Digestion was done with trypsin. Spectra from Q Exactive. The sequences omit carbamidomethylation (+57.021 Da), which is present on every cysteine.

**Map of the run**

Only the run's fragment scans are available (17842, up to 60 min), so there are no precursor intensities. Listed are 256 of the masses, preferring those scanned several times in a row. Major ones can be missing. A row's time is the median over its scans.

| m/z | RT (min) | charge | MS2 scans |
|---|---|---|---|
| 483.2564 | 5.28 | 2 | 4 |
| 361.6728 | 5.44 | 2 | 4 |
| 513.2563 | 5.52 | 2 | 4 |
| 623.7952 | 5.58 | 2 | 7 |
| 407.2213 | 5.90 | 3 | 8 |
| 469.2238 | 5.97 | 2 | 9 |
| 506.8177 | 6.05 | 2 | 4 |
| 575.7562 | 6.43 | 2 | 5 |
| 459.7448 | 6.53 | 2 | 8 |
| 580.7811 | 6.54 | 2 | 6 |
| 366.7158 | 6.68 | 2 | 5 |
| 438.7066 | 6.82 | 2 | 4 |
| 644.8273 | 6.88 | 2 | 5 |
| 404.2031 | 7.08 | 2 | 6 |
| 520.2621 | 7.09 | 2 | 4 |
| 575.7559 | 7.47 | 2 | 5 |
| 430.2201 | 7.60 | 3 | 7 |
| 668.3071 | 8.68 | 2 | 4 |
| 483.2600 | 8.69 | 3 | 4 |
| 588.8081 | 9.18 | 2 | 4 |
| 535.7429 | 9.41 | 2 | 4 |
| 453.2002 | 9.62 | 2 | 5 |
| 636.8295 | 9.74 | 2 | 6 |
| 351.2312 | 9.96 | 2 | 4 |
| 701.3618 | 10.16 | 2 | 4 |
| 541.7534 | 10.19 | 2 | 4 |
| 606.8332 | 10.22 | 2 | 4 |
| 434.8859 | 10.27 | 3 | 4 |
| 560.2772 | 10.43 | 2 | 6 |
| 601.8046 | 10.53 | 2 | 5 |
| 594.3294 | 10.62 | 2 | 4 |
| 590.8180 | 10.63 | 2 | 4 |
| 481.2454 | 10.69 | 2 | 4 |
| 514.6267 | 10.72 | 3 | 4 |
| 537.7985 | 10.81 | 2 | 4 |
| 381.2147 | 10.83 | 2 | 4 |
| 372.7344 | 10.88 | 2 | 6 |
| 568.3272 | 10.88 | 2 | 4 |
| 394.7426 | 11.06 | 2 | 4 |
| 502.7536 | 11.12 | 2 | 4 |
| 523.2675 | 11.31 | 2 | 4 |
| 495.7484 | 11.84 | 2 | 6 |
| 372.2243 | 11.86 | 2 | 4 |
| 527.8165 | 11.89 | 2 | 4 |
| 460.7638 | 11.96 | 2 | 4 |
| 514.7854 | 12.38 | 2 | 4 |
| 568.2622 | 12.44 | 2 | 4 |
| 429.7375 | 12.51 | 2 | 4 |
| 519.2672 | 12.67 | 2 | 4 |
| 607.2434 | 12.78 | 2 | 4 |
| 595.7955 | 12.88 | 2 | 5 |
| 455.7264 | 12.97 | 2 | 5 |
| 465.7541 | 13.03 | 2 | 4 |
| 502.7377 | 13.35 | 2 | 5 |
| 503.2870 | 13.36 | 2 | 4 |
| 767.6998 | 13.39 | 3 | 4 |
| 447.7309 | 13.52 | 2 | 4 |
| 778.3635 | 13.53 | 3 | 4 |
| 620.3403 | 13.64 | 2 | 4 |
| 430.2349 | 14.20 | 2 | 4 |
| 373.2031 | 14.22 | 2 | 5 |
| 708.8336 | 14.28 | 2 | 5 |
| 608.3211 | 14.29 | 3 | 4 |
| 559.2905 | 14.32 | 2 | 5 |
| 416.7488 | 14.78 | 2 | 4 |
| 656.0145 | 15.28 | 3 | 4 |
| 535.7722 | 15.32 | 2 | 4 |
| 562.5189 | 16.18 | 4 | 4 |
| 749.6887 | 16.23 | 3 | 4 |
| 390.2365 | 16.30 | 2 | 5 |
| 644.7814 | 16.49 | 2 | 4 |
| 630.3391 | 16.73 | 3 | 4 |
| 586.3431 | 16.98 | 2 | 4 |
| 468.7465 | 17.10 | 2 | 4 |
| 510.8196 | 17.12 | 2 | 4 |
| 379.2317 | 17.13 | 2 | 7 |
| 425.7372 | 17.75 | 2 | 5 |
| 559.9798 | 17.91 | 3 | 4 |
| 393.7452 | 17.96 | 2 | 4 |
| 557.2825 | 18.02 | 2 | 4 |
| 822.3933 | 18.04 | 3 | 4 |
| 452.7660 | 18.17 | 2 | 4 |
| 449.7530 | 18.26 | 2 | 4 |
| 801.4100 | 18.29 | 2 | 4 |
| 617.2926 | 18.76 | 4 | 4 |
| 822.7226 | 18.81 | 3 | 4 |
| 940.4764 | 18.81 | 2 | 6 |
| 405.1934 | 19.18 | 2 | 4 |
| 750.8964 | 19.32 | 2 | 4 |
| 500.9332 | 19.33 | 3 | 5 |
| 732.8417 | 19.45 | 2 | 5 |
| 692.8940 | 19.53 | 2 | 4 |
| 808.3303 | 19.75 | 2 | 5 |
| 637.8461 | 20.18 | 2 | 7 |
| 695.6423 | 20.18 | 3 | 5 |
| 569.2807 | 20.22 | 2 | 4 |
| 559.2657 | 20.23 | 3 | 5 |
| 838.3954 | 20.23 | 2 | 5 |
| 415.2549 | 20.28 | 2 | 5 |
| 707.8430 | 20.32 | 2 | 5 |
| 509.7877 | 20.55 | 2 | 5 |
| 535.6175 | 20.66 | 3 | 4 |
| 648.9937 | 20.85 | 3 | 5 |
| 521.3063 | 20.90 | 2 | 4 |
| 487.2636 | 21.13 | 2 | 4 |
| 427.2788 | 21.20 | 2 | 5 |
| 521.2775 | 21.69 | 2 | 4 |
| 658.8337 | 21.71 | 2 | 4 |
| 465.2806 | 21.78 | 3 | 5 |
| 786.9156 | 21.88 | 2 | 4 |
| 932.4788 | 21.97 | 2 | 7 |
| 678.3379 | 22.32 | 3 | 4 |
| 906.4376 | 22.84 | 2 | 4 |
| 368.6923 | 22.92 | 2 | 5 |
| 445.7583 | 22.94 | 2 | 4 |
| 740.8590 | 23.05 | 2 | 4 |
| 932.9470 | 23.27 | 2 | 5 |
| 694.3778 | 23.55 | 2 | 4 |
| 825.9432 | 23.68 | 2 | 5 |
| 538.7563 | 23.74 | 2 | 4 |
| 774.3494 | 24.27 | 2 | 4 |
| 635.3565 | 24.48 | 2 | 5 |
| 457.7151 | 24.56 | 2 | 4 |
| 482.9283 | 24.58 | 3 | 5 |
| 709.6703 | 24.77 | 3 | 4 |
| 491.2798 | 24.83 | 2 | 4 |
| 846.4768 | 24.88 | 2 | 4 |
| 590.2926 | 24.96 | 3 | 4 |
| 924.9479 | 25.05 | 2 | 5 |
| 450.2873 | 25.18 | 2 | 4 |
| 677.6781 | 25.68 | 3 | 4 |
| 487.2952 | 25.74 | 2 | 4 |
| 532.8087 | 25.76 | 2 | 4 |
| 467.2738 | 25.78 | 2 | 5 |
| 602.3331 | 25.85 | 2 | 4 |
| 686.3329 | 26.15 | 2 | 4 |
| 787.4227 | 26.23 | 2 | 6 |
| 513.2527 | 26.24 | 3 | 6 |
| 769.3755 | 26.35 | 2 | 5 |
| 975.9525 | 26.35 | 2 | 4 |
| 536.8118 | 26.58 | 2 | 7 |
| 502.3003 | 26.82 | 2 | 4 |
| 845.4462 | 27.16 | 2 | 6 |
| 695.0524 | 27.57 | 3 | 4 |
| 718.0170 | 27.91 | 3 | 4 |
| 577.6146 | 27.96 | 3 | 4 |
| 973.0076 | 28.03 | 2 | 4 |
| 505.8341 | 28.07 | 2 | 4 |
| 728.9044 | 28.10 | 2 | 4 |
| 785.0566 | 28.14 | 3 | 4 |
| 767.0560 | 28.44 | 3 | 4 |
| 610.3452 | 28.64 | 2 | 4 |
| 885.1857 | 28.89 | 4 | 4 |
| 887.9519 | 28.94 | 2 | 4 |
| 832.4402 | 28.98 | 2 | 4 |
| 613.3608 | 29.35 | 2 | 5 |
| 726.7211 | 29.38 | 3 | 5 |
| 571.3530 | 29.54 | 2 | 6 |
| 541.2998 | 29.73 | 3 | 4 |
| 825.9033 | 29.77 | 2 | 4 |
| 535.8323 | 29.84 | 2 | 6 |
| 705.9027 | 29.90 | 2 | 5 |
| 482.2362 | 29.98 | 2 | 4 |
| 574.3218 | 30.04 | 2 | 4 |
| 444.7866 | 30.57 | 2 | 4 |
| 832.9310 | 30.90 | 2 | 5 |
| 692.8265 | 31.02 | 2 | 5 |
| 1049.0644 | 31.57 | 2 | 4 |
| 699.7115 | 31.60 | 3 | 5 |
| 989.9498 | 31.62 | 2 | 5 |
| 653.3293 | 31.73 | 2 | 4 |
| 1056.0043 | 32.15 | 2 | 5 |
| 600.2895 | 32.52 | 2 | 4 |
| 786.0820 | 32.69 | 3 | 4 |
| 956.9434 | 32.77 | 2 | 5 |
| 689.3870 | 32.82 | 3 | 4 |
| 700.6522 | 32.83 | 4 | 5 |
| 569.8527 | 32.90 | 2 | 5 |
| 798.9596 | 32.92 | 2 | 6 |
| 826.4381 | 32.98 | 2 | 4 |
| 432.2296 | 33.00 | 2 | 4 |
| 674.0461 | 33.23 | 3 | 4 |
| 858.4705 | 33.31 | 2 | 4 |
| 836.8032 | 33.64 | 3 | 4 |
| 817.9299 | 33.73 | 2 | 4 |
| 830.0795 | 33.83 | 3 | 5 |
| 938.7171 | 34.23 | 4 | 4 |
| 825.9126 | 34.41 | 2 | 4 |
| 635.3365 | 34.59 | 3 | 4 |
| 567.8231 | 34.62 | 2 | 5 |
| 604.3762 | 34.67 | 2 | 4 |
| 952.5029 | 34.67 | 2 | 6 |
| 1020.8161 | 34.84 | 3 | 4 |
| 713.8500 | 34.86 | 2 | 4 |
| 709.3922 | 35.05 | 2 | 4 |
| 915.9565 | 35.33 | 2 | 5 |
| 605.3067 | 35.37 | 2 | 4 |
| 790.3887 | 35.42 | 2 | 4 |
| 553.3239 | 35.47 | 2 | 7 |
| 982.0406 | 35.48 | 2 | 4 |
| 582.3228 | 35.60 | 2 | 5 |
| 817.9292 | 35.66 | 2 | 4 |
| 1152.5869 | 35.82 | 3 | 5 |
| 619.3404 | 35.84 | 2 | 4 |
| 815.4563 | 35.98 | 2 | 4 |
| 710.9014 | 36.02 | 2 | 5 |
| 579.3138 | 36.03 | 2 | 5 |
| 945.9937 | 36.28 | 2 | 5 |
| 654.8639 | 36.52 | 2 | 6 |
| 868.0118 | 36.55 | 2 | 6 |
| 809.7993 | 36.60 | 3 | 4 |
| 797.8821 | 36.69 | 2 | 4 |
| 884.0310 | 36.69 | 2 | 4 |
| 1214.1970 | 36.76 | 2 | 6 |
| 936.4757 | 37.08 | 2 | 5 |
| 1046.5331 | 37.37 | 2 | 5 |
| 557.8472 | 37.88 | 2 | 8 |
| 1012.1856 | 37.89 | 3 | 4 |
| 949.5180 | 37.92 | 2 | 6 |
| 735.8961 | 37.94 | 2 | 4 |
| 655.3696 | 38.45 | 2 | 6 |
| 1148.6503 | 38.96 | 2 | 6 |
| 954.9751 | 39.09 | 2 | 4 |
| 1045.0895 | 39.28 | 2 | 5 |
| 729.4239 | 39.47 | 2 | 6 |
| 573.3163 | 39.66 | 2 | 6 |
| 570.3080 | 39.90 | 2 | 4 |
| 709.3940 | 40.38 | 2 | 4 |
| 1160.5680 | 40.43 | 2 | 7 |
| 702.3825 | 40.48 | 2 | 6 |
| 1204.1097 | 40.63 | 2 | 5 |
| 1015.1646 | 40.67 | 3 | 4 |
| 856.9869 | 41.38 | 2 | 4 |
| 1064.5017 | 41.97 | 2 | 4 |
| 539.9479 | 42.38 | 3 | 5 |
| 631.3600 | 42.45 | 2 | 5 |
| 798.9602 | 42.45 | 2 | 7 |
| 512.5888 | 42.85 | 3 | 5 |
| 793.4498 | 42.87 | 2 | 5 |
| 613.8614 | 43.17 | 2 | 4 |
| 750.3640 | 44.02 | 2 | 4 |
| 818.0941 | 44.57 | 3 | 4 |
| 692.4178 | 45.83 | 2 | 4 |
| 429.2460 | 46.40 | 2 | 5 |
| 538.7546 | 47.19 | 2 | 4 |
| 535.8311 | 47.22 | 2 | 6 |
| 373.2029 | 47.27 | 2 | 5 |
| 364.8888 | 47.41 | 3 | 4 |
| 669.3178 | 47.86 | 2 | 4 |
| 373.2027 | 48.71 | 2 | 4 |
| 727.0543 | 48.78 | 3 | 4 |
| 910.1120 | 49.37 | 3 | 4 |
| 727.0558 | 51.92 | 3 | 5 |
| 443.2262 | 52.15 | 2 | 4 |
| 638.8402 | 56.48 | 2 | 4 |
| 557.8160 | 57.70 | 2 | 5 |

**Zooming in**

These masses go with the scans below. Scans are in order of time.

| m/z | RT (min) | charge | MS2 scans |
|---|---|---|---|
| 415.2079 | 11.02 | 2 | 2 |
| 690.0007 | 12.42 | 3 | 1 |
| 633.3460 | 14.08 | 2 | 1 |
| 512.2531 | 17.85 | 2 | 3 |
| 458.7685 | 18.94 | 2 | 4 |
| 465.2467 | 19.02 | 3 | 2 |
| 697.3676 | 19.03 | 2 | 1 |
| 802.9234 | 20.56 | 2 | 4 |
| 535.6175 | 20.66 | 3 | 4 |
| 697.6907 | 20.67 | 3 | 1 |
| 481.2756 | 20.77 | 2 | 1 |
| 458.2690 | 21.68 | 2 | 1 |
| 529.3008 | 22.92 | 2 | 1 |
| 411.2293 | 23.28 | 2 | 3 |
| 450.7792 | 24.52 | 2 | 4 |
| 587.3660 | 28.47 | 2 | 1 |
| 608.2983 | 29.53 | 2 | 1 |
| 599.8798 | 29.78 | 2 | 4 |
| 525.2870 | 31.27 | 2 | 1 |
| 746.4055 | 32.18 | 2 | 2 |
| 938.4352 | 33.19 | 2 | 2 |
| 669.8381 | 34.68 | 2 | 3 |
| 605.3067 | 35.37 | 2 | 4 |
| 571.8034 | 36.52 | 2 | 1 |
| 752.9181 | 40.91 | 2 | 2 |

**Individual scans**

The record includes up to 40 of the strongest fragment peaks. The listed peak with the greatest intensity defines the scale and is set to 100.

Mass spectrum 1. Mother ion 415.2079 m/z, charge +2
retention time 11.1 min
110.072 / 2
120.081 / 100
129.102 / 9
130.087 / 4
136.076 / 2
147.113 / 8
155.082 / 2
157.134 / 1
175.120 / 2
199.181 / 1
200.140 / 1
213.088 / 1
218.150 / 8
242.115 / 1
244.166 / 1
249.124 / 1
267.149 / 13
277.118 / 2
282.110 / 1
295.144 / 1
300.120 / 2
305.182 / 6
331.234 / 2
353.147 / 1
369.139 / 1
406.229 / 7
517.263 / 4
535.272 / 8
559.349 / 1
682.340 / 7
Match: FFETSAK (99%)
Matched peaks:
120.081 → immonium F
129.102 → y1-H2O
130.087 → y1-NH3
147.113 → y1
200.140 → y2-H2O
218.150 → y2
249.124 → internal FE-CO
267.149 → a2
277.118 → internal FE
295.144 → b2
305.182 → y3
406.229 → y4
517.263 → y5-H2O
535.272 → y5
682.340 → y6

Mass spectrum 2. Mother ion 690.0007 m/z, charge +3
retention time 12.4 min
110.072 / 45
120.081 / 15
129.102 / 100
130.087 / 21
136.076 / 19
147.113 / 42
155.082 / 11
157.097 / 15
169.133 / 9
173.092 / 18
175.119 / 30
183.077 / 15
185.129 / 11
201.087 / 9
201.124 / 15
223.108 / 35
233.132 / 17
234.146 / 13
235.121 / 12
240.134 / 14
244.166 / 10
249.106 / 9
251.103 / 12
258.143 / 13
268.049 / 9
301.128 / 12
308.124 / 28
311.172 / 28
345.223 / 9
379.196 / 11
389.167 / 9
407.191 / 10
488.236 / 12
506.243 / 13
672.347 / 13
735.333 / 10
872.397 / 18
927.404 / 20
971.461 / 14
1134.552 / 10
Match: no confident match

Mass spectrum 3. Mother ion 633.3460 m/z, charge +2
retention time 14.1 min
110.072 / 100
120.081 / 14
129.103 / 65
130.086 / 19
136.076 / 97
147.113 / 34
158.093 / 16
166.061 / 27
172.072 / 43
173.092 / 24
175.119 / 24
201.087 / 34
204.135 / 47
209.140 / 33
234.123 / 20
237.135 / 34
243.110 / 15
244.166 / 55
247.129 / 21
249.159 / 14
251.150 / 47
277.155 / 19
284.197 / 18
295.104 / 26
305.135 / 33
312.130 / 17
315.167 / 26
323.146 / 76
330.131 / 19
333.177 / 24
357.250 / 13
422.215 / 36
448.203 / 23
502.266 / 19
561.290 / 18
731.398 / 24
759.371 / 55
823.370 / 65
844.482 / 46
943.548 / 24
Match: NAHVIAVIDEGK (99%)
Matched peaks:
110.072 → immonium H
129.103 → y1-H2O
130.086 → y1-NH3
147.113 → y1
158.093 → a2
204.135 → y2
284.197 → internal VIA
305.135 → b3-H2O
315.167 → y3-H2O
323.146 → b3
333.177 → y3
422.215 → b4
448.203 → y4
561.290 → y5
731.398 → y7
844.482 → y8
943.548 → y9

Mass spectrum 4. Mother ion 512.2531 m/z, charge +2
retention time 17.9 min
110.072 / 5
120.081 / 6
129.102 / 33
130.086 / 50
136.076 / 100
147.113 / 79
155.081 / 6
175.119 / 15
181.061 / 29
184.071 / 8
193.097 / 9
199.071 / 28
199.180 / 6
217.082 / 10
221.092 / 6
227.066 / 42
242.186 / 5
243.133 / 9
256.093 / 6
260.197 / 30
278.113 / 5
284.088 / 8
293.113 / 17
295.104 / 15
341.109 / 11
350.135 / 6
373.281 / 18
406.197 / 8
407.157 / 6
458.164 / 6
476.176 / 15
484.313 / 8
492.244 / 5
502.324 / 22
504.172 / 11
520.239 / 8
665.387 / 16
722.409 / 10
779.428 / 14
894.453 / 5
Match: EDGGYEIIK (99%)
Matched peaks:
129.102 → y1-H2O
130.086 → y1-NH3
136.076 → immonium Y
147.113 → y1
193.097 → internal GY-CO
217.082 → a2
221.092 → internal GY
227.066 → b2-H2O
242.186 → y2-H2O
243.133 → internal EI
260.197 → y2
278.113 → internal GGY
284.088 → b3-H2O
293.113 → internal YE
341.109 → b4-H2O
350.135 → internal GYE
373.281 → y3
406.197 → internal YEI
407.157 → internal GGYE
484.313 → y4-H2O
502.324 → y4
504.172 → b5-H2O
665.387 → y5
722.409 → y6
779.428 → y7
894.453 → y8

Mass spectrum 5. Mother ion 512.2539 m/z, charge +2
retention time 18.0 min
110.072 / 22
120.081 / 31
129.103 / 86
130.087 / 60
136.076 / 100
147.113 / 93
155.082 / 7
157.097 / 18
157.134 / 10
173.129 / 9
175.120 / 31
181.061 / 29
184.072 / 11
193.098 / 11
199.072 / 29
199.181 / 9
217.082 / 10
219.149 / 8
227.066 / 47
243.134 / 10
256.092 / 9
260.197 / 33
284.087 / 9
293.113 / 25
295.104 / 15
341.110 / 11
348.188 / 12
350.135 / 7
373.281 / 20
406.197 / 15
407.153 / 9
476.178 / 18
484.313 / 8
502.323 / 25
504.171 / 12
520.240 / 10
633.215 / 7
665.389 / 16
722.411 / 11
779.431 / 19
Same precursor as scan 4 and at about the same time. The peaks in common include scan 4's y1, y2, y3, y4, y5, y6 and y7.
Match: EDGGYEIIK (99%)
Matched peaks:
129.103 → y1-H2O
130.087 → y1-NH3
136.076 → immonium Y
147.113 → y1
217.082 → a2
227.066 → b2-H2O
243.134 → internal EI
260.197 → y2
284.087 → b3-H2O
293.113 → internal YE
341.110 → b4-H2O
350.135 → internal GYE
373.281 → y3
406.197 → internal YEI
484.313 → y4-H2O
502.323 → y4
504.171 → b5-H2O
633.215 → b6-H2O
665.389 → y5
722.411 → y6
779.431 → y7

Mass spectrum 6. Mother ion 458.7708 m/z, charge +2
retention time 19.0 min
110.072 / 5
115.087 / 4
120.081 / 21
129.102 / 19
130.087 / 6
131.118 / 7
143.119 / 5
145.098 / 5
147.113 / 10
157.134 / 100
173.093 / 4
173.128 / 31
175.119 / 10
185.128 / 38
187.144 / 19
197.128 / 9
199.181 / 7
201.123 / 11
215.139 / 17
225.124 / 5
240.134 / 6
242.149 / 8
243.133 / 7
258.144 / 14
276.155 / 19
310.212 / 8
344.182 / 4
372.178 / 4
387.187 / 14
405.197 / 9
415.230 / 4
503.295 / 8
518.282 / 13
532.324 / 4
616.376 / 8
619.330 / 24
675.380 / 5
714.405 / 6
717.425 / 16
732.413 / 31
Match: ALLTLEEK (99%)
Matched peaks:
129.102 → y1-H2O
130.087 → y1-NH3
147.113 → y1
157.134 → a2
185.128 → b2
187.144 → internal LT-CO
197.128 → internal LT-H2O
215.139 → internal LT
225.124 → internal LE-H2O
243.133 → internal LE
258.144 → y2-H2O
276.155 → y2
344.182 → internal TLE
372.178 → internal LEE
387.187 → y3-H2O
405.197 → y3
518.282 → y4
619.330 → y5
714.405 → y6-H2O
732.413 → y6

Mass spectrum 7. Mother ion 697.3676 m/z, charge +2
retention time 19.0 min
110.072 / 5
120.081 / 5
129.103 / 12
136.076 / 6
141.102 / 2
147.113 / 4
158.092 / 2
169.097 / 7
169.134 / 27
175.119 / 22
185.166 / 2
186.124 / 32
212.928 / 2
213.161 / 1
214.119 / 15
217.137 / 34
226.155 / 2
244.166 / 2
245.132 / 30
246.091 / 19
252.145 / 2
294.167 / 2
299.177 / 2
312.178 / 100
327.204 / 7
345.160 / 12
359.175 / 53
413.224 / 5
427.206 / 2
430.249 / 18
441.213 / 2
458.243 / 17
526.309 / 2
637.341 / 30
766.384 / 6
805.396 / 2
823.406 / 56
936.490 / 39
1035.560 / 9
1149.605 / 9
Match: IMNVIGEPIDHR (99%)
Matched peaks:
110.072 → immonium H
158.092 → y1-NH3
175.119 → y1
185.166 → internal VI-CO
186.124 → internal NV-CO
213.161 → internal VI
214.119 → internal NV
217.137 → a2
245.132 → b2
246.091 → internal MN
294.167 → y2-H2O
312.178 → y2
327.204 → internal NVI
345.160 → internal MNV
359.175 → b3
427.206 → y3
430.249 → a4
441.213 → b4-NH3
458.243 → b4
637.341 → y5
766.384 → y6
805.396 → y7-H2O
823.406 → y7
936.490 → y8
1035.560 → y9
1149.605 → y10

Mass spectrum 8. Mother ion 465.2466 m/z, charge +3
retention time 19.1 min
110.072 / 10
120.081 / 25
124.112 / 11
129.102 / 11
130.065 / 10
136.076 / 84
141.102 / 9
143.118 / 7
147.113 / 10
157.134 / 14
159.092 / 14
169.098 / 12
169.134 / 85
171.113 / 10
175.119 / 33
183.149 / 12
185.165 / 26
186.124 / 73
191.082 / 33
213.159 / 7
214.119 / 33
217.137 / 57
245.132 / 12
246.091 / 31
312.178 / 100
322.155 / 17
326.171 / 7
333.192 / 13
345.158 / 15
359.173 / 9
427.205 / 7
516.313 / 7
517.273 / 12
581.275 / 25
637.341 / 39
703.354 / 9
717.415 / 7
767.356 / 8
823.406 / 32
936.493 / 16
Same neutral mass as scan 7, in a different charge state and at about the same time. Recurring here: scan 7's b2, b3, y1, y2, y3, y5, y7 and y8.
Match: IMNVIGEPIDHR (99%)
Matched peaks:
110.072 → immonium H
175.119 → y1
217.137 → a2
245.132 → b2
312.178 → y2
326.171 → internal PID
345.158 → internal MNV
359.173 → b3
427.205 → y3
637.341 → y5
823.406 → y7
936.493 → y8

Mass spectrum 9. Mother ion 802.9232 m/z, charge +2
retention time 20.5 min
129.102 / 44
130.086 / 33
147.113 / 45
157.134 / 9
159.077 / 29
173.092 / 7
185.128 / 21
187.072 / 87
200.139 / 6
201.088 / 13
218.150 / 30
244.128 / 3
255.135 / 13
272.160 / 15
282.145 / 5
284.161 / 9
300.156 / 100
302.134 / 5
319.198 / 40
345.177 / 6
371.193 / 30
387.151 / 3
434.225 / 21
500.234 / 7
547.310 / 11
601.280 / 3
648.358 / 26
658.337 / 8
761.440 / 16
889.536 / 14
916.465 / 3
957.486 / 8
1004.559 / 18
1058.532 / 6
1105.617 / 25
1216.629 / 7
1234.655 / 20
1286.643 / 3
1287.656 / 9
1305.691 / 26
Match: DALAETDKITLDTAK (99%)
Matched peaks:
129.102 → y1-H2O
130.086 → y1-NH3
147.113 → y1
157.134 → internal AL-CO
159.077 → a2
173.092 → internal TA
185.128 → internal AL
187.072 → b2
200.139 → y2-H2O
201.088 → internal AE
218.150 → y2
244.128 → internal DK
272.160 → a3
282.145 → b3-H2O
300.156 → b3
302.134 → internal AET
319.198 → y3
345.177 → internal TDK
371.193 → b4
434.225 → y4
500.234 → b5
547.310 → y5
601.280 → b6
648.358 → y6
761.440 → y7
889.536 → y8
957.486 → b9
1004.559 → y9
1058.532 → b10
1105.617 → y10
1234.655 → y11
1286.643 → b12
1305.691 → y12

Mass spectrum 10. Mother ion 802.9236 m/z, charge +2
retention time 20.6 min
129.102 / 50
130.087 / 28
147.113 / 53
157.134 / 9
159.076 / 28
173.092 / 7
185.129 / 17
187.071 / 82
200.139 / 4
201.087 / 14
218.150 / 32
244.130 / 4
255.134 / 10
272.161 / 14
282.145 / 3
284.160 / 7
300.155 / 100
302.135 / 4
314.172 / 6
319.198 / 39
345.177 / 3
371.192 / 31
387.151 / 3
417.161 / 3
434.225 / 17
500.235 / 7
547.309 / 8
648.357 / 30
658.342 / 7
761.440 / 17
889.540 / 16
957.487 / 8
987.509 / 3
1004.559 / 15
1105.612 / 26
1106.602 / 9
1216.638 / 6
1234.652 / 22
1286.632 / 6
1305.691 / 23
The same precursor as scan 9 and at about the same time. The peaks in common include that scan's y5, y6, y7, y8, y9, y10, y11 and y12.
Match: DALAETDKITLDTAK (99%)
Matched peaks:
129.102 → y1-H2O
130.087 → y1-NH3
147.113 → y1
157.134 → internal AL-CO
159.076 → a2
173.092 → internal TA
185.129 → internal AL
187.071 → b2
200.139 → y2-H2O
201.087 → internal AE
218.150 → y2
244.130 → internal DK
272.161 → a3
282.145 → b3-H2O
300.155 → b3
302.135 → internal AET
314.172 → internal LAE
319.198 → y3
345.177 → internal TDK
371.192 → b4
417.161 → internal AETD
434.225 → y4
500.235 → b5
547.309 → y5
648.357 → y6
761.440 → y7
889.540 → y8
957.487 → b9
1004.559 → y9
1105.612 → y10
1216.638 → y11-H2O
1234.652 → y11
1305.691 → y12

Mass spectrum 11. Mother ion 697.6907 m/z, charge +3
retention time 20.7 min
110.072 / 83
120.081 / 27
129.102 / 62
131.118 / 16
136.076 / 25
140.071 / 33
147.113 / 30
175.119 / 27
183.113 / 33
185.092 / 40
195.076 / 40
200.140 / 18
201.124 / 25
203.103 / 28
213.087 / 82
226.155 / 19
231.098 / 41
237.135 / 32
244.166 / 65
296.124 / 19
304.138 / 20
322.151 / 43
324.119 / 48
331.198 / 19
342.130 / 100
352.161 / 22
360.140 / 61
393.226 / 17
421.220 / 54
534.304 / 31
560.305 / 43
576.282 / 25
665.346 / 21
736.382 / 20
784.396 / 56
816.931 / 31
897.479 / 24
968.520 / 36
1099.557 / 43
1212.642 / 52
Match: ETEVPSHVLMGISHGNASPK isolated at M+1 (70%)
Matched peaks:
110.072 → immonium H
129.102 → y1-H2O
147.113 → y1
203.103 → a2
213.087 → b2-H2O
226.155 → y2-H2O
231.098 → b2
244.166 → y2
304.138 → internal PSH-H2O
322.151 → internal PSH
331.198 → y3
342.130 → b3-H2O
360.140 → b3
421.220 → internal VPSH
534.304 → internal PSHVL
665.346 → internal PSHVLM

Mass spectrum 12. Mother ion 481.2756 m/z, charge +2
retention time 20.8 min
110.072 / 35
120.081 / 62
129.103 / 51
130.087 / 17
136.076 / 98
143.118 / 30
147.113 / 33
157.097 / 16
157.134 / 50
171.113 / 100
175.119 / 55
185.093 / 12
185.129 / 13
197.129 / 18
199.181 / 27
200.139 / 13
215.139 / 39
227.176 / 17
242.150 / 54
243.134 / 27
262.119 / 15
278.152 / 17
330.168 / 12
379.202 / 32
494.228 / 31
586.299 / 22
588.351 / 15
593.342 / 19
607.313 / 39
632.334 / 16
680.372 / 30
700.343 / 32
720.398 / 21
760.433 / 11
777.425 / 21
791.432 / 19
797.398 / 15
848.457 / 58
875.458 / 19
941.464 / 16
Match: LGALIDTMK (90%)
Matched peaks:
129.103 → y1-H2O
130.087 → y1-NH3
143.118 → a2
147.113 → y1
171.113 → b2
242.150 → b3
278.152 → y2
330.168 → internal IDT
379.202 → y3
494.228 → y4
607.313 → y5
720.398 → y6
791.432 → y7
848.457 → y8

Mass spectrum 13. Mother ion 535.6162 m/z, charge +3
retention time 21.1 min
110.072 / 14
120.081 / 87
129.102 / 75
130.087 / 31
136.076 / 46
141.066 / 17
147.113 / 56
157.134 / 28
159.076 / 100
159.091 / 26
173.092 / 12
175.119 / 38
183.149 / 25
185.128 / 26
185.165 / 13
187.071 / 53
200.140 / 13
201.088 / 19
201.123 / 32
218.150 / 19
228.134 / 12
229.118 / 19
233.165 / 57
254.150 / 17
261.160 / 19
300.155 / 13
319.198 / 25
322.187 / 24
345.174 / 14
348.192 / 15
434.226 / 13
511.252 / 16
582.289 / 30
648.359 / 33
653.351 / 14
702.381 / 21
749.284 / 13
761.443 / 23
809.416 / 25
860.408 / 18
The same neutral mass as scan 9, in a different charge state. Recurring here: scan 9's b2, b3, y1, y2, y3, y4, y6 and y7.
Match: DALAETDKITLDTAK (99%)
Matched peaks:
129.102 → y1-H2O
130.087 → y1-NH3
147.113 → y1
159.076 → a2
187.071 → b2
200.140 → y2-H2O
201.123 → y2-NH3
218.150 → y2
300.155 → b3
319.198 → y3
434.226 → y4
648.359 → y6
653.351 → y12 2+
761.443 → y7

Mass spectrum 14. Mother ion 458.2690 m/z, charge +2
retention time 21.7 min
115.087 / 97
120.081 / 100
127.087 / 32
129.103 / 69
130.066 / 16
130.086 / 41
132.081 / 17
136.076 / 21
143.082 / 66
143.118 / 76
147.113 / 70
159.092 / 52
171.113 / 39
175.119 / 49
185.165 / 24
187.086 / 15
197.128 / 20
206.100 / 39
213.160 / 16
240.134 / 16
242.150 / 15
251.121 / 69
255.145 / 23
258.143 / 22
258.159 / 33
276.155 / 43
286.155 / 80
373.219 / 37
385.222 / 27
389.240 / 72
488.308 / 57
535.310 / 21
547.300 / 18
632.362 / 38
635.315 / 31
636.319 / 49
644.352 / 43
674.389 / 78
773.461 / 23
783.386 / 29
Match: AAVWVLEK (99%)
Matched peaks:
115.087 → a2
129.103 → y1-H2O
130.086 → y1-NH3
143.082 → b2
147.113 → y1
159.092 → immonium W
242.150 → b3
258.143 → y2-H2O
276.155 → y2
385.222 → internal VWV
389.240 → y3
488.308 → y4
674.389 → y5
773.461 → y6

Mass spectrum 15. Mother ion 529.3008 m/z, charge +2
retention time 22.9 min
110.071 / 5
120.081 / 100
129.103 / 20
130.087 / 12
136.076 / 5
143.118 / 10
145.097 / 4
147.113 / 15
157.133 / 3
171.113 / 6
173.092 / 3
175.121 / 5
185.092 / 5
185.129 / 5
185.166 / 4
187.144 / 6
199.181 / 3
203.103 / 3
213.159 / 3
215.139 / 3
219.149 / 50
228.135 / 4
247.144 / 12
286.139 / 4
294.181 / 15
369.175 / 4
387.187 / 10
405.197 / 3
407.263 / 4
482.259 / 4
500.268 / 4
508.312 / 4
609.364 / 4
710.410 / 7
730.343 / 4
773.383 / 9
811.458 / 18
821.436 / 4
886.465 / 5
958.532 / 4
Match: VFTTTTIFK (70%) or VFTTTTLFK (25%)
Mass alone cannot separate the I and L versions.
Matched peaks, assuming the first:
120.081 → immonium F
129.103 → y1-H2O
130.087 → y1-NH3
147.113 → y1
185.092 → internal TT-H2O
187.144 → internal TI-CO
203.103 → internal TT
215.139 → internal TI
219.149 → a2
247.144 → b2
294.181 → y2
405.197 → internal TTTT
407.263 → y3
508.312 → y4
609.364 → y5
710.410 → y6
811.458 → y7
958.532 → y8

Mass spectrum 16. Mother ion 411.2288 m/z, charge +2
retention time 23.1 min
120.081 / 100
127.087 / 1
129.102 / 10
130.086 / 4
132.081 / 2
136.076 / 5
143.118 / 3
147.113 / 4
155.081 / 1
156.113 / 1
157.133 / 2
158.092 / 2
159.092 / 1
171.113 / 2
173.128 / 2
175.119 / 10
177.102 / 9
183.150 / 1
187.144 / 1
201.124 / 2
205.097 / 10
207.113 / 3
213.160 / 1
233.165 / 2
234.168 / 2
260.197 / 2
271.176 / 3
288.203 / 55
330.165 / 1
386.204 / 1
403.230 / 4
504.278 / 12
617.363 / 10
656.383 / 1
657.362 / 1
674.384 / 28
Match: FGLTDLR (99%)
Matched peaks:
120.081 → immonium F
143.118 → internal GL-CO
158.092 → y1-NH3
171.113 → internal GL
175.119 → y1
177.102 → a2
205.097 → b2
271.176 → y2-NH3
288.203 → y2
330.165 → internal LTD
386.204 → y3-NH3
403.230 → y3
504.278 → y4
617.363 → y5
657.362 → y6-NH3
674.384 → y6

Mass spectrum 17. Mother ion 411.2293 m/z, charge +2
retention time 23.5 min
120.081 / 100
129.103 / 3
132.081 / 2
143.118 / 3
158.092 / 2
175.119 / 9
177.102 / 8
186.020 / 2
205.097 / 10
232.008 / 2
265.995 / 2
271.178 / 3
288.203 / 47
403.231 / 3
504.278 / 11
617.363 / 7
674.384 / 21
The same precursor as scan 16 and at about the same time. Shared peaks include scan 16's b2, y1, y2, y3, y4, y5 and y6.
Match: FGLTDLR (99%)
Matched peaks:
120.081 → immonium F
158.092 → y1-NH3
175.119 → y1
177.102 → a2
205.097 → b2
271.178 → y2-NH3
288.203 → y2
403.231 → y3
504.278 → y4
617.363 → y5
674.384 → y6

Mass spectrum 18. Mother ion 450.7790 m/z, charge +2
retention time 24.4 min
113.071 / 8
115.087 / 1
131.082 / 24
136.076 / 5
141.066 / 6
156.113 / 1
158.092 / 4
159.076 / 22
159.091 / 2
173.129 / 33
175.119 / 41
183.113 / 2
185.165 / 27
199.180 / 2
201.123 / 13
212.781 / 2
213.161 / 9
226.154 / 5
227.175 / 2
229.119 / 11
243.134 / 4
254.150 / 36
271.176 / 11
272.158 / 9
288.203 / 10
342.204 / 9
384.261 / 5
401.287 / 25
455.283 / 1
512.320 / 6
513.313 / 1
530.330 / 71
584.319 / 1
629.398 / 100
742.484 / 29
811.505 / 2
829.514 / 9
Match: ASIVELIR (99%)
Matched peaks:
131.082 → a2
141.066 → b2-H2O
158.092 → y1-NH3
159.076 → b2
173.129 → internal SI-CO
175.119 → y1
183.113 → internal SI-H2O
185.165 → internal IV-CO
199.180 → internal LI-CO
201.123 → internal SI
213.161 → internal IV
227.175 → internal LI
229.119 → internal VE
243.134 → internal EL
254.150 → b3-H2O
271.176 → y2-NH3
272.158 → b3
288.203 → y2
342.204 → internal IVE
384.261 → y3-NH3
401.287 → y3
455.283 → internal IVEL
512.320 → y4-H2O
530.330 → y4
629.398 → y5
742.484 → y6
811.505 → y7-H2O
829.514 → y7

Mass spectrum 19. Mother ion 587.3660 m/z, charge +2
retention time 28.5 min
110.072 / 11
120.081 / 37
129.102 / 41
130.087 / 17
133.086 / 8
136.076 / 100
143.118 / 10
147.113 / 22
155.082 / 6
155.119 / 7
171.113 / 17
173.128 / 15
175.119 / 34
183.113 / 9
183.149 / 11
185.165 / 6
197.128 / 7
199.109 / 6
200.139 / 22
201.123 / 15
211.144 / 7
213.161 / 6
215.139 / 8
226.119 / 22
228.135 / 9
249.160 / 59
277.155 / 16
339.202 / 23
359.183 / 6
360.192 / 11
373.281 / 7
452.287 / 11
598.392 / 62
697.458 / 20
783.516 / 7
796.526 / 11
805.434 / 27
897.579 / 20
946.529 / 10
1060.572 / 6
Match: LYTVVPQLLK (98%)
Matched peaks:
129.102 → y1-H2O
130.087 → y1-NH3
136.076 → immonium Y
147.113 → y1
173.128 → internal TV-CO
183.113 → internal TV-H2O
197.128 → internal VP
201.123 → internal TV
226.119 → internal PQ
249.160 → a2
277.155 → b2
339.202 → internal PQL
360.192 → b3-H2O
373.281 → y3
452.287 → internal PQLL
598.392 → y5
697.458 → y6
796.526 → y7
897.579 → y8

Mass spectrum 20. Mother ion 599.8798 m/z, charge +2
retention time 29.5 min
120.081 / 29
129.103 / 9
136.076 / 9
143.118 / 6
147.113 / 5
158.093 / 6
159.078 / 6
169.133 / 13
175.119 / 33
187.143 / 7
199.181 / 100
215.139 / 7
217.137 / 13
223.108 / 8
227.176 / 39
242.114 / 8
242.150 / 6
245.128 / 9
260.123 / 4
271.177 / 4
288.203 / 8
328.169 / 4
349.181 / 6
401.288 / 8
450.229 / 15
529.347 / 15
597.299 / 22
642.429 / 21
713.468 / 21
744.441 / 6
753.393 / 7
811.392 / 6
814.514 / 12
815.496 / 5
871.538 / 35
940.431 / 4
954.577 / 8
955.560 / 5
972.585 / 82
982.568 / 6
Match: LITGTALQLLR (99%)
Matched peaks:
158.093 → y1-NH3
159.078 → internal TG
175.119 → y1
187.143 → internal IT-CO
199.181 → a2
215.139 → internal IT
227.176 → b2
242.114 → internal TGT-H2O
242.150 → internal LQ
260.123 → internal TGT
271.177 → y2-NH3
288.203 → y2
401.288 → y3
529.347 → y4
642.429 → y5
713.468 → y6
814.514 → y7
871.538 → y8
954.577 → y9-H2O
955.560 → y9-NH3
972.585 → y9

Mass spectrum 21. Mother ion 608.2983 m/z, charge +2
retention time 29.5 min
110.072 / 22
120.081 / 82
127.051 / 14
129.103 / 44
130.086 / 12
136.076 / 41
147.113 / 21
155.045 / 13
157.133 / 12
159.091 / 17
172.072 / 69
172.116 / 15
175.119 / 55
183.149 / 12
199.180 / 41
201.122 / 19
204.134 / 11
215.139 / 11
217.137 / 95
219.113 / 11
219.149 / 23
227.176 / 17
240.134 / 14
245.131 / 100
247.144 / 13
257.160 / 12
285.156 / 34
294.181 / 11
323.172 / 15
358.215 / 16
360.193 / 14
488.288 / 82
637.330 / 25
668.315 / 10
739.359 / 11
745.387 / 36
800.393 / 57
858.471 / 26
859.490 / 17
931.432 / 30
Match: GNLMYSFLDR (90%)
Matched peaks:
120.081 → immonium F
136.076 → immonium Y
155.045 → b2-NH3
172.072 → b2
175.119 → y1
257.160 → a3
285.156 → b3
637.330 → y5
800.393 → y6
931.432 → y7
Probable second peptide in the scan: MLLIGAEPPFK (2+, m/z 608.34): y1 147.113, b2 245.131, y2 294.181, b3 358.215, y4 488.288, y7 745.387, y8 858.471

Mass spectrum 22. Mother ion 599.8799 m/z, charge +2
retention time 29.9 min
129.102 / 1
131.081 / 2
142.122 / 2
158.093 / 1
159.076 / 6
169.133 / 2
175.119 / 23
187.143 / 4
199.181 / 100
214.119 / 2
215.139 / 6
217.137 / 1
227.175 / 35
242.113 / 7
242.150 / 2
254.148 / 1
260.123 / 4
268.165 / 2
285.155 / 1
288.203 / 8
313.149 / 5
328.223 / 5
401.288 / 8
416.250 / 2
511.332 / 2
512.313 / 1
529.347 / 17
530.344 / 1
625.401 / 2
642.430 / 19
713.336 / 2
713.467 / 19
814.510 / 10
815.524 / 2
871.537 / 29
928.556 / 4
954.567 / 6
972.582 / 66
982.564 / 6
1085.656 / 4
The same precursor as scan 20 and at about the same time. The peaks in common include scan 20's y2, y3, y4, y5, y6, y7, y8 and y9.
Match: LITGTALQLLR (99%)
Matched peaks:
131.081 → internal TG-CO
158.093 → y1-NH3
159.076 → internal TG
175.119 → y1
187.143 → internal IT-CO
199.181 → a2
215.139 → internal IT
227.175 → b2
242.113 → internal TGT-H2O
242.150 → internal LQ
260.123 → internal TGT
288.203 → y2
328.223 → b3
401.288 → y3
511.332 → y4-H2O
529.347 → y4
625.401 → y5-NH3
642.430 → y5
713.467 → y6
814.510 → y7
871.537 → y8
954.567 → y9-H2O
972.582 → y9

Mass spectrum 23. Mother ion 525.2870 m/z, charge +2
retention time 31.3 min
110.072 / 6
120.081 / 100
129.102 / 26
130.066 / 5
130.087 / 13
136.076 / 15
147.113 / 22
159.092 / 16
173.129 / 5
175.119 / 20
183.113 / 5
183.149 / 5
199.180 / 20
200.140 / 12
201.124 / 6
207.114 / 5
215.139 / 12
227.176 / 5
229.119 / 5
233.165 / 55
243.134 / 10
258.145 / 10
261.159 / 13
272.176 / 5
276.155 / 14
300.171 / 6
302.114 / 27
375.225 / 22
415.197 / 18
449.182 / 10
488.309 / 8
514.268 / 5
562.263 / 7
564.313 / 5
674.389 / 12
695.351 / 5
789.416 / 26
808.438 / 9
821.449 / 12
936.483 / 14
Match: LFDWLVEK (50%) or LFDWIVEK (50%)
Mass alone cannot separate the I and L versions.
Matched peaks, assuming the first:
120.081 → immonium F
129.102 → y1-H2O
130.087 → y1-NH3
147.113 → y1
159.092 → immonium W
201.124 → internal VE-CO
229.119 → internal VE
233.165 → a2
258.145 → y2-H2O
261.159 → b2
272.176 → internal WL-CO
276.155 → y2
300.171 → internal WL
302.114 → internal DW
375.225 → y3
415.197 → internal DWL
449.182 → internal FDW
488.309 → y4
514.268 → internal DWLV
562.263 → b4
674.389 → y5
789.416 → y6
936.483 → y7

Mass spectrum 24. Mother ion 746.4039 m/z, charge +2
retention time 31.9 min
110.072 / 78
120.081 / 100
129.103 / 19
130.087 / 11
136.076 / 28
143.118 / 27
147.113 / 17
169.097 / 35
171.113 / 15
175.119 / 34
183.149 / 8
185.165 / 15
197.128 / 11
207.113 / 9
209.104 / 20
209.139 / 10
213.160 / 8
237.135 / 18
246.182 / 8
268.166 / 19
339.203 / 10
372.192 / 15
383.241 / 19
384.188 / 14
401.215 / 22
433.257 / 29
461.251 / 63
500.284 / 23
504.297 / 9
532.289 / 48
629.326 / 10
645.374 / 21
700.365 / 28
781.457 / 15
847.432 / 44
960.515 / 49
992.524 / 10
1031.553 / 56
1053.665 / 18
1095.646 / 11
Match: (pyro)-QIVHALFAEVPER (99%)
Matched peaks:
110.072 → immonium H
120.081 → immonium F
175.119 → y1
185.165 → internal IV-CO
197.128 → a2
207.113 → b2-H2O
209.104 → internal HA
209.139 → internal VH-CO
213.160 → internal IV
237.135 → internal VH
384.188 → y3-NH3
401.215 → y3
433.257 → a4
461.251 → b4
500.284 → y4
504.297 → a5
532.289 → b5
629.326 → y5
645.374 → b6
700.365 → y6
847.432 → y7
960.515 → y8
992.524 → b9
1031.553 → y9

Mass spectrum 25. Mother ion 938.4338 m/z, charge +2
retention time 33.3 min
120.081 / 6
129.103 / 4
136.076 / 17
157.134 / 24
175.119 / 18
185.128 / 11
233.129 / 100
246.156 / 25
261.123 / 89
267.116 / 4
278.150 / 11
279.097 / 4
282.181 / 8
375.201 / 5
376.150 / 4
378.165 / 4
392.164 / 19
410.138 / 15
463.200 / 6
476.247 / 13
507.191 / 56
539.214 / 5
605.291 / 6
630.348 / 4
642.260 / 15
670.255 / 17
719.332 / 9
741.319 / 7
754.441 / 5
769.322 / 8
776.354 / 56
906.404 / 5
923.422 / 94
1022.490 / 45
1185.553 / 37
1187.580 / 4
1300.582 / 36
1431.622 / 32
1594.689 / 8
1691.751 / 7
Match: ALPYMDYVFGNETEAR (99%)
Matched peaks:
120.081 → immonium F
136.076 → immonium Y
157.134 → a2
175.119 → y1
185.128 → b2
233.129 → internal PY-CO
246.156 → y2
261.123 → internal PY
279.097 → internal DY
282.181 → b3
375.201 → y3
378.165 → internal DYV
392.164 → internal PYM
410.138 → internal YMD
476.247 → y4
507.191 → internal PYMD
605.291 → y5
670.255 → internal PYMDY
719.332 → y6
769.322 → internal PYMDYV
776.354 → y7
906.404 → y8-NH3
923.422 → y8
1022.490 → y9
1185.553 → y10
1300.582 → y11
1431.622 → y12
1594.689 → y13
1691.751 → y14

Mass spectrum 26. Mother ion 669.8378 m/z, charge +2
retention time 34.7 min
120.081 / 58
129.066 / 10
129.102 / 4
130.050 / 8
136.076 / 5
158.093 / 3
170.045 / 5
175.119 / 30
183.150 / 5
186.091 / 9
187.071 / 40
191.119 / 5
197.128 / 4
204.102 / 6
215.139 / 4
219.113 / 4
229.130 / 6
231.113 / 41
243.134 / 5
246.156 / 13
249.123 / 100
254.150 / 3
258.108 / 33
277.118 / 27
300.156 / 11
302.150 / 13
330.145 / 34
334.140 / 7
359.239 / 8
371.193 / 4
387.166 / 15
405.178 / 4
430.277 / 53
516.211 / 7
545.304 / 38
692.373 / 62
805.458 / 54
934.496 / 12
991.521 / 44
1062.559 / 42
Match: EFAGELFDALAR (99%)
Matched peaks:
120.081 → immonium F
129.066 → internal AG
158.093 → y1-NH3
175.119 → y1
187.071 → internal GE
191.119 → internal FA-CO
215.139 → internal EL-CO
219.113 → internal FA
229.130 → y2-NH3
243.134 → internal EL
246.156 → y2
249.123 → a2
258.108 → internal AGE
277.118 → b2
300.156 → internal GEL
330.145 → b3-H2O
334.140 → internal FDA
359.239 → y3
371.193 → internal AGEL
387.166 → b4-H2O
405.178 → b4
430.277 → y4
516.211 → b5-H2O
545.304 → y5
692.373 → y6
805.458 → y7
934.496 → y8
991.521 → y9
1062.559 → y10

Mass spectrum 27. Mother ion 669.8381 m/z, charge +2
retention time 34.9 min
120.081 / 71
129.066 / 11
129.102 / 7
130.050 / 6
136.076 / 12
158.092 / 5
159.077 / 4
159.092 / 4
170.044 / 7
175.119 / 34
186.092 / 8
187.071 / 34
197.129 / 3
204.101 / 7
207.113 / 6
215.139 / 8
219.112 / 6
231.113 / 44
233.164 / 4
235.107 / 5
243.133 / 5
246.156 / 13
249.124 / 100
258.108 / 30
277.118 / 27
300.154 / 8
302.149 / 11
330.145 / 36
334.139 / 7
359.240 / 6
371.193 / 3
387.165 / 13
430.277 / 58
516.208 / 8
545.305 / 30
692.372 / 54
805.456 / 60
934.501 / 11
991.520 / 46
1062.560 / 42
Same precursor as scan 26 and at about the same time. The peaks in common include that scan's y3, y4, y5, y6, y7, y8, y9 and y10.
Match: EFAGELFDALAR (99%)
Matched peaks:
120.081 → immonium F
129.066 → internal AG
158.092 → y1-NH3
159.077 → internal GE-CO
175.119 → y1
187.071 → internal GE
215.139 → internal EL-CO
219.112 → internal FA
243.133 → internal EL
246.156 → y2
249.124 → a2
258.108 → internal AGE
277.118 → b2
300.154 → internal GEL
330.145 → b3-H2O
334.139 → internal FDA
359.240 → y3
371.193 → internal AGEL
387.165 → b4-H2O
430.277 → y4
516.208 → b5-H2O
545.305 → y5
692.372 → y6
805.456 → y7
934.501 → y8
991.520 → y9
1062.560 → y10

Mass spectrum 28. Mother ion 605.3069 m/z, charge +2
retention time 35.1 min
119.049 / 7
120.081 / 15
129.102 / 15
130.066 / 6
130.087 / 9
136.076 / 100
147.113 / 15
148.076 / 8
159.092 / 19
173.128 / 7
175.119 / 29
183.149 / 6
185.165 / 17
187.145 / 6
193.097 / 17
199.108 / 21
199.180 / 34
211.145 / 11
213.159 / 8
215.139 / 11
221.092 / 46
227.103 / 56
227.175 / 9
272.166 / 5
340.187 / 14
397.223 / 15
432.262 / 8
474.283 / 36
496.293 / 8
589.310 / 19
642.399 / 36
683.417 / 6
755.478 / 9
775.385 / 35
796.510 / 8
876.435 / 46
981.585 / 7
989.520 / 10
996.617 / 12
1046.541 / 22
Match: YGLTWN(deam)WLR (99%)
Matched peaks:
136.076 → immonium Y
159.092 → immonium W
175.119 → y1
187.145 → internal LT-CO
193.097 → a2
215.139 → internal LT
221.092 → b2
474.283 → y3
589.310 → y4
775.385 → y5
876.435 → y6
989.520 → y7
1046.541 → y8

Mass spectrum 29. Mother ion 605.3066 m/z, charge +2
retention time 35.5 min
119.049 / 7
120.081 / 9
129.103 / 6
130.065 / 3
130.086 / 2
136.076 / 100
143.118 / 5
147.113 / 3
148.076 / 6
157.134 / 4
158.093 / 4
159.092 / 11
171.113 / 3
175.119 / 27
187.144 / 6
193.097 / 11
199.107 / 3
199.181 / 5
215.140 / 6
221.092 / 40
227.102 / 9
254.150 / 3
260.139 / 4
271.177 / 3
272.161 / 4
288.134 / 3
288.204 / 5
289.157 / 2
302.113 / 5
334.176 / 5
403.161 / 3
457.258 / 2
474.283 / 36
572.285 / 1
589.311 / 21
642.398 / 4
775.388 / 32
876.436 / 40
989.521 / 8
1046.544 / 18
Same precursor as scan 28 and at about the same time. Shared peaks include scan 28's b2, y1, y3, y4, y5, y6, y7 and y8.
Match: YGLTWN(deam)WLR (99%)
Matched peaks:
136.076 → immonium Y
143.118 → internal GL-CO
158.093 → y1-NH3
159.092 → immonium W
171.113 → internal GL
175.119 → y1
187.144 → internal LT-CO
193.097 → a2
215.140 → internal LT
221.092 → b2
254.150 → internal GLT-H2O
260.139 → internal TW-CO
271.177 → y2-NH3
272.161 → internal GLT
288.134 → internal TW
288.204 → y2
302.113 → internal WN(deam)
334.176 → b3
403.161 → internal TWN(deam)
457.258 → y3-NH3
474.283 → y3
572.285 → y4-NH3
589.311 → y4
775.388 → y5
876.436 → y6
989.521 → y7
1046.544 → y8

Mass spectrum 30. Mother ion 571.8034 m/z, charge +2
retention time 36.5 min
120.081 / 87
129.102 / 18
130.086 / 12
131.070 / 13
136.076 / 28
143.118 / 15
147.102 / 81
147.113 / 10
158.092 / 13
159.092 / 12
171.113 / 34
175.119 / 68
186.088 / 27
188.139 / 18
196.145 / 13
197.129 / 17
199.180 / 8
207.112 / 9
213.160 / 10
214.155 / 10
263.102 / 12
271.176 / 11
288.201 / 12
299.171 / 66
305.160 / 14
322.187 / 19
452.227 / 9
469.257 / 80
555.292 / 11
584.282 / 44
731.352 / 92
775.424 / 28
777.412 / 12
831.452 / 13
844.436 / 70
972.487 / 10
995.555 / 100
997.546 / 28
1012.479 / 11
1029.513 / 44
Match: IGQLFDFFR (50%) or LGQLFDFFR (50%)
Mass alone cannot separate the I and L versions.
Matched peaks, assuming the first:
120.081 → immonium F
143.118 → a2
158.092 → y1-NH3
171.113 → b2
175.119 → y1
186.088 → internal GQ
263.102 → internal FD
271.176 → a3
299.171 → b3
305.160 → y2-NH3
322.187 → y2
452.227 → y3-NH3
469.257 → y3
584.282 → y4
731.352 → y5
844.436 → y6
972.487 → y7
1029.513 → y8

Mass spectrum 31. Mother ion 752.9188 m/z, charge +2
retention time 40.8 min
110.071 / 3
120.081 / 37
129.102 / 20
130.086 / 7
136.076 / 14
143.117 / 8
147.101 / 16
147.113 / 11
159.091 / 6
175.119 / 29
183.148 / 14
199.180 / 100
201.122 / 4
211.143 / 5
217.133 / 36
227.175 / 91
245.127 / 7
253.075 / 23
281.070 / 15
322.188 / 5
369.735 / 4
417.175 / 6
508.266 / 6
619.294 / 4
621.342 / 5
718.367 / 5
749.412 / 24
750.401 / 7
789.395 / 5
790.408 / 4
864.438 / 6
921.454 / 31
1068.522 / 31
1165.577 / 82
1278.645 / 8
Match: LIIPFGDQLWFR (99%)
Matched peaks:
120.081 → immonium F
159.091 → immonium W
175.119 → y1
183.148 → internal IP-CO
199.180 → a2
211.143 → internal IP
217.133 → internal PF-CO
227.175 → b2
245.127 → internal PF
322.188 → y2
417.175 → internal PFGD
508.266 → y3
621.342 → y4
749.412 → y5
864.438 → y6
921.454 → y7
1068.522 → y8
1165.577 → y9
1278.645 → y10

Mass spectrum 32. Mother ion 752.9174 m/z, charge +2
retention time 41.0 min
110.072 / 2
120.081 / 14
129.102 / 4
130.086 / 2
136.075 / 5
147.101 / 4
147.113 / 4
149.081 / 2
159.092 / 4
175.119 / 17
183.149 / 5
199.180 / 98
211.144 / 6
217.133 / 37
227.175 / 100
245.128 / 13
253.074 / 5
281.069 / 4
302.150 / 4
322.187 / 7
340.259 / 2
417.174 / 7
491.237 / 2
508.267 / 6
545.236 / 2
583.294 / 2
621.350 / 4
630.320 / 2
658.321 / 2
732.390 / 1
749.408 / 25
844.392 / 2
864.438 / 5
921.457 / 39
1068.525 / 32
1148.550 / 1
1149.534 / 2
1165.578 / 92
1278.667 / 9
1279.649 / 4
The same precursor as scan 31 and at about the same time. The peaks in common include that scan's y3, y4, y5, y6, y7, y8, y9 and y10.
Match: LIIPFGDQLWFR (99%)
Matched peaks:
120.081 → immonium F
159.092 → immonium W
175.119 → y1
183.149 → internal IP-CO
199.180 → a2
211.144 → internal IP
217.133 → internal PF-CO
227.175 → b2
245.128 → internal PF
302.150 → internal PFG
322.187 → y2
340.259 → b3
417.174 → internal PFGD
491.237 → y3-NH3
508.267 → y3
545.236 → internal PFGDQ
583.294 → y9 2+
621.350 → y4
658.321 → internal PFGDQL
732.390 → y5-NH3
749.408 → y5
864.438 → y6
921.457 → y7
1068.525 → y8
1148.550 → y9-NH3
1165.578 → y9
1278.667 → y10

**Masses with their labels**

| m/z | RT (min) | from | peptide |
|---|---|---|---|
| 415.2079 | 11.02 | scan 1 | FFETSAK |
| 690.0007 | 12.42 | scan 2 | unassigned |
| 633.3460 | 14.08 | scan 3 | NAHVIAVIDEGK |
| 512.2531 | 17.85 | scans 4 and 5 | EDGGYEIIK |
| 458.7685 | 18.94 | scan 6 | ALLTLEEK |
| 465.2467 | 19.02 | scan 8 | IMNVIGEPIDHR |
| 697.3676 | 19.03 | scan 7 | IMNVIGEPIDHR |
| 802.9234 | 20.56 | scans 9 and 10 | DALAETDKITLDTAK |
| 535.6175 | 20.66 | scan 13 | DALAETDKITLDTAK |
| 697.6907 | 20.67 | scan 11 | ETEVPSHVLMGISHGNASPK isolated at M+1 (uncertain) |
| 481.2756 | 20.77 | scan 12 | LGALIDTMK |
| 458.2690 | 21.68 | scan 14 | AAVWVLEK |
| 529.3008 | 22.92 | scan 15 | VFTTTTIFK (I or L uncertain) |
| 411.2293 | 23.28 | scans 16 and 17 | FGLTDLR |
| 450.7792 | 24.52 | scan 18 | ASIVELIR |
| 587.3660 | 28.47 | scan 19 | LYTVVPQLLK |
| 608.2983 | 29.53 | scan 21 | GNLMYSFLDR |
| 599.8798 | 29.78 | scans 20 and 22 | LITGTALQLLR |
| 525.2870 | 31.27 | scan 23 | LFDWLVEK (I or L uncertain) |
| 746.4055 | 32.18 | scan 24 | (pyro)-QIVHALFAEVPER |
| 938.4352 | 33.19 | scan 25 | ALPYMDYVFGNETEAR |
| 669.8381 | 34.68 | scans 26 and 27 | EFAGELFDALAR |
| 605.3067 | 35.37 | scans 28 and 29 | YGLTWN(deam)WLR |
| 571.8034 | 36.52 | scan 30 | IGQLFDFFR (I or L uncertain) |
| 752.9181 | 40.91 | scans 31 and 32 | LIIPFGDQLWFR |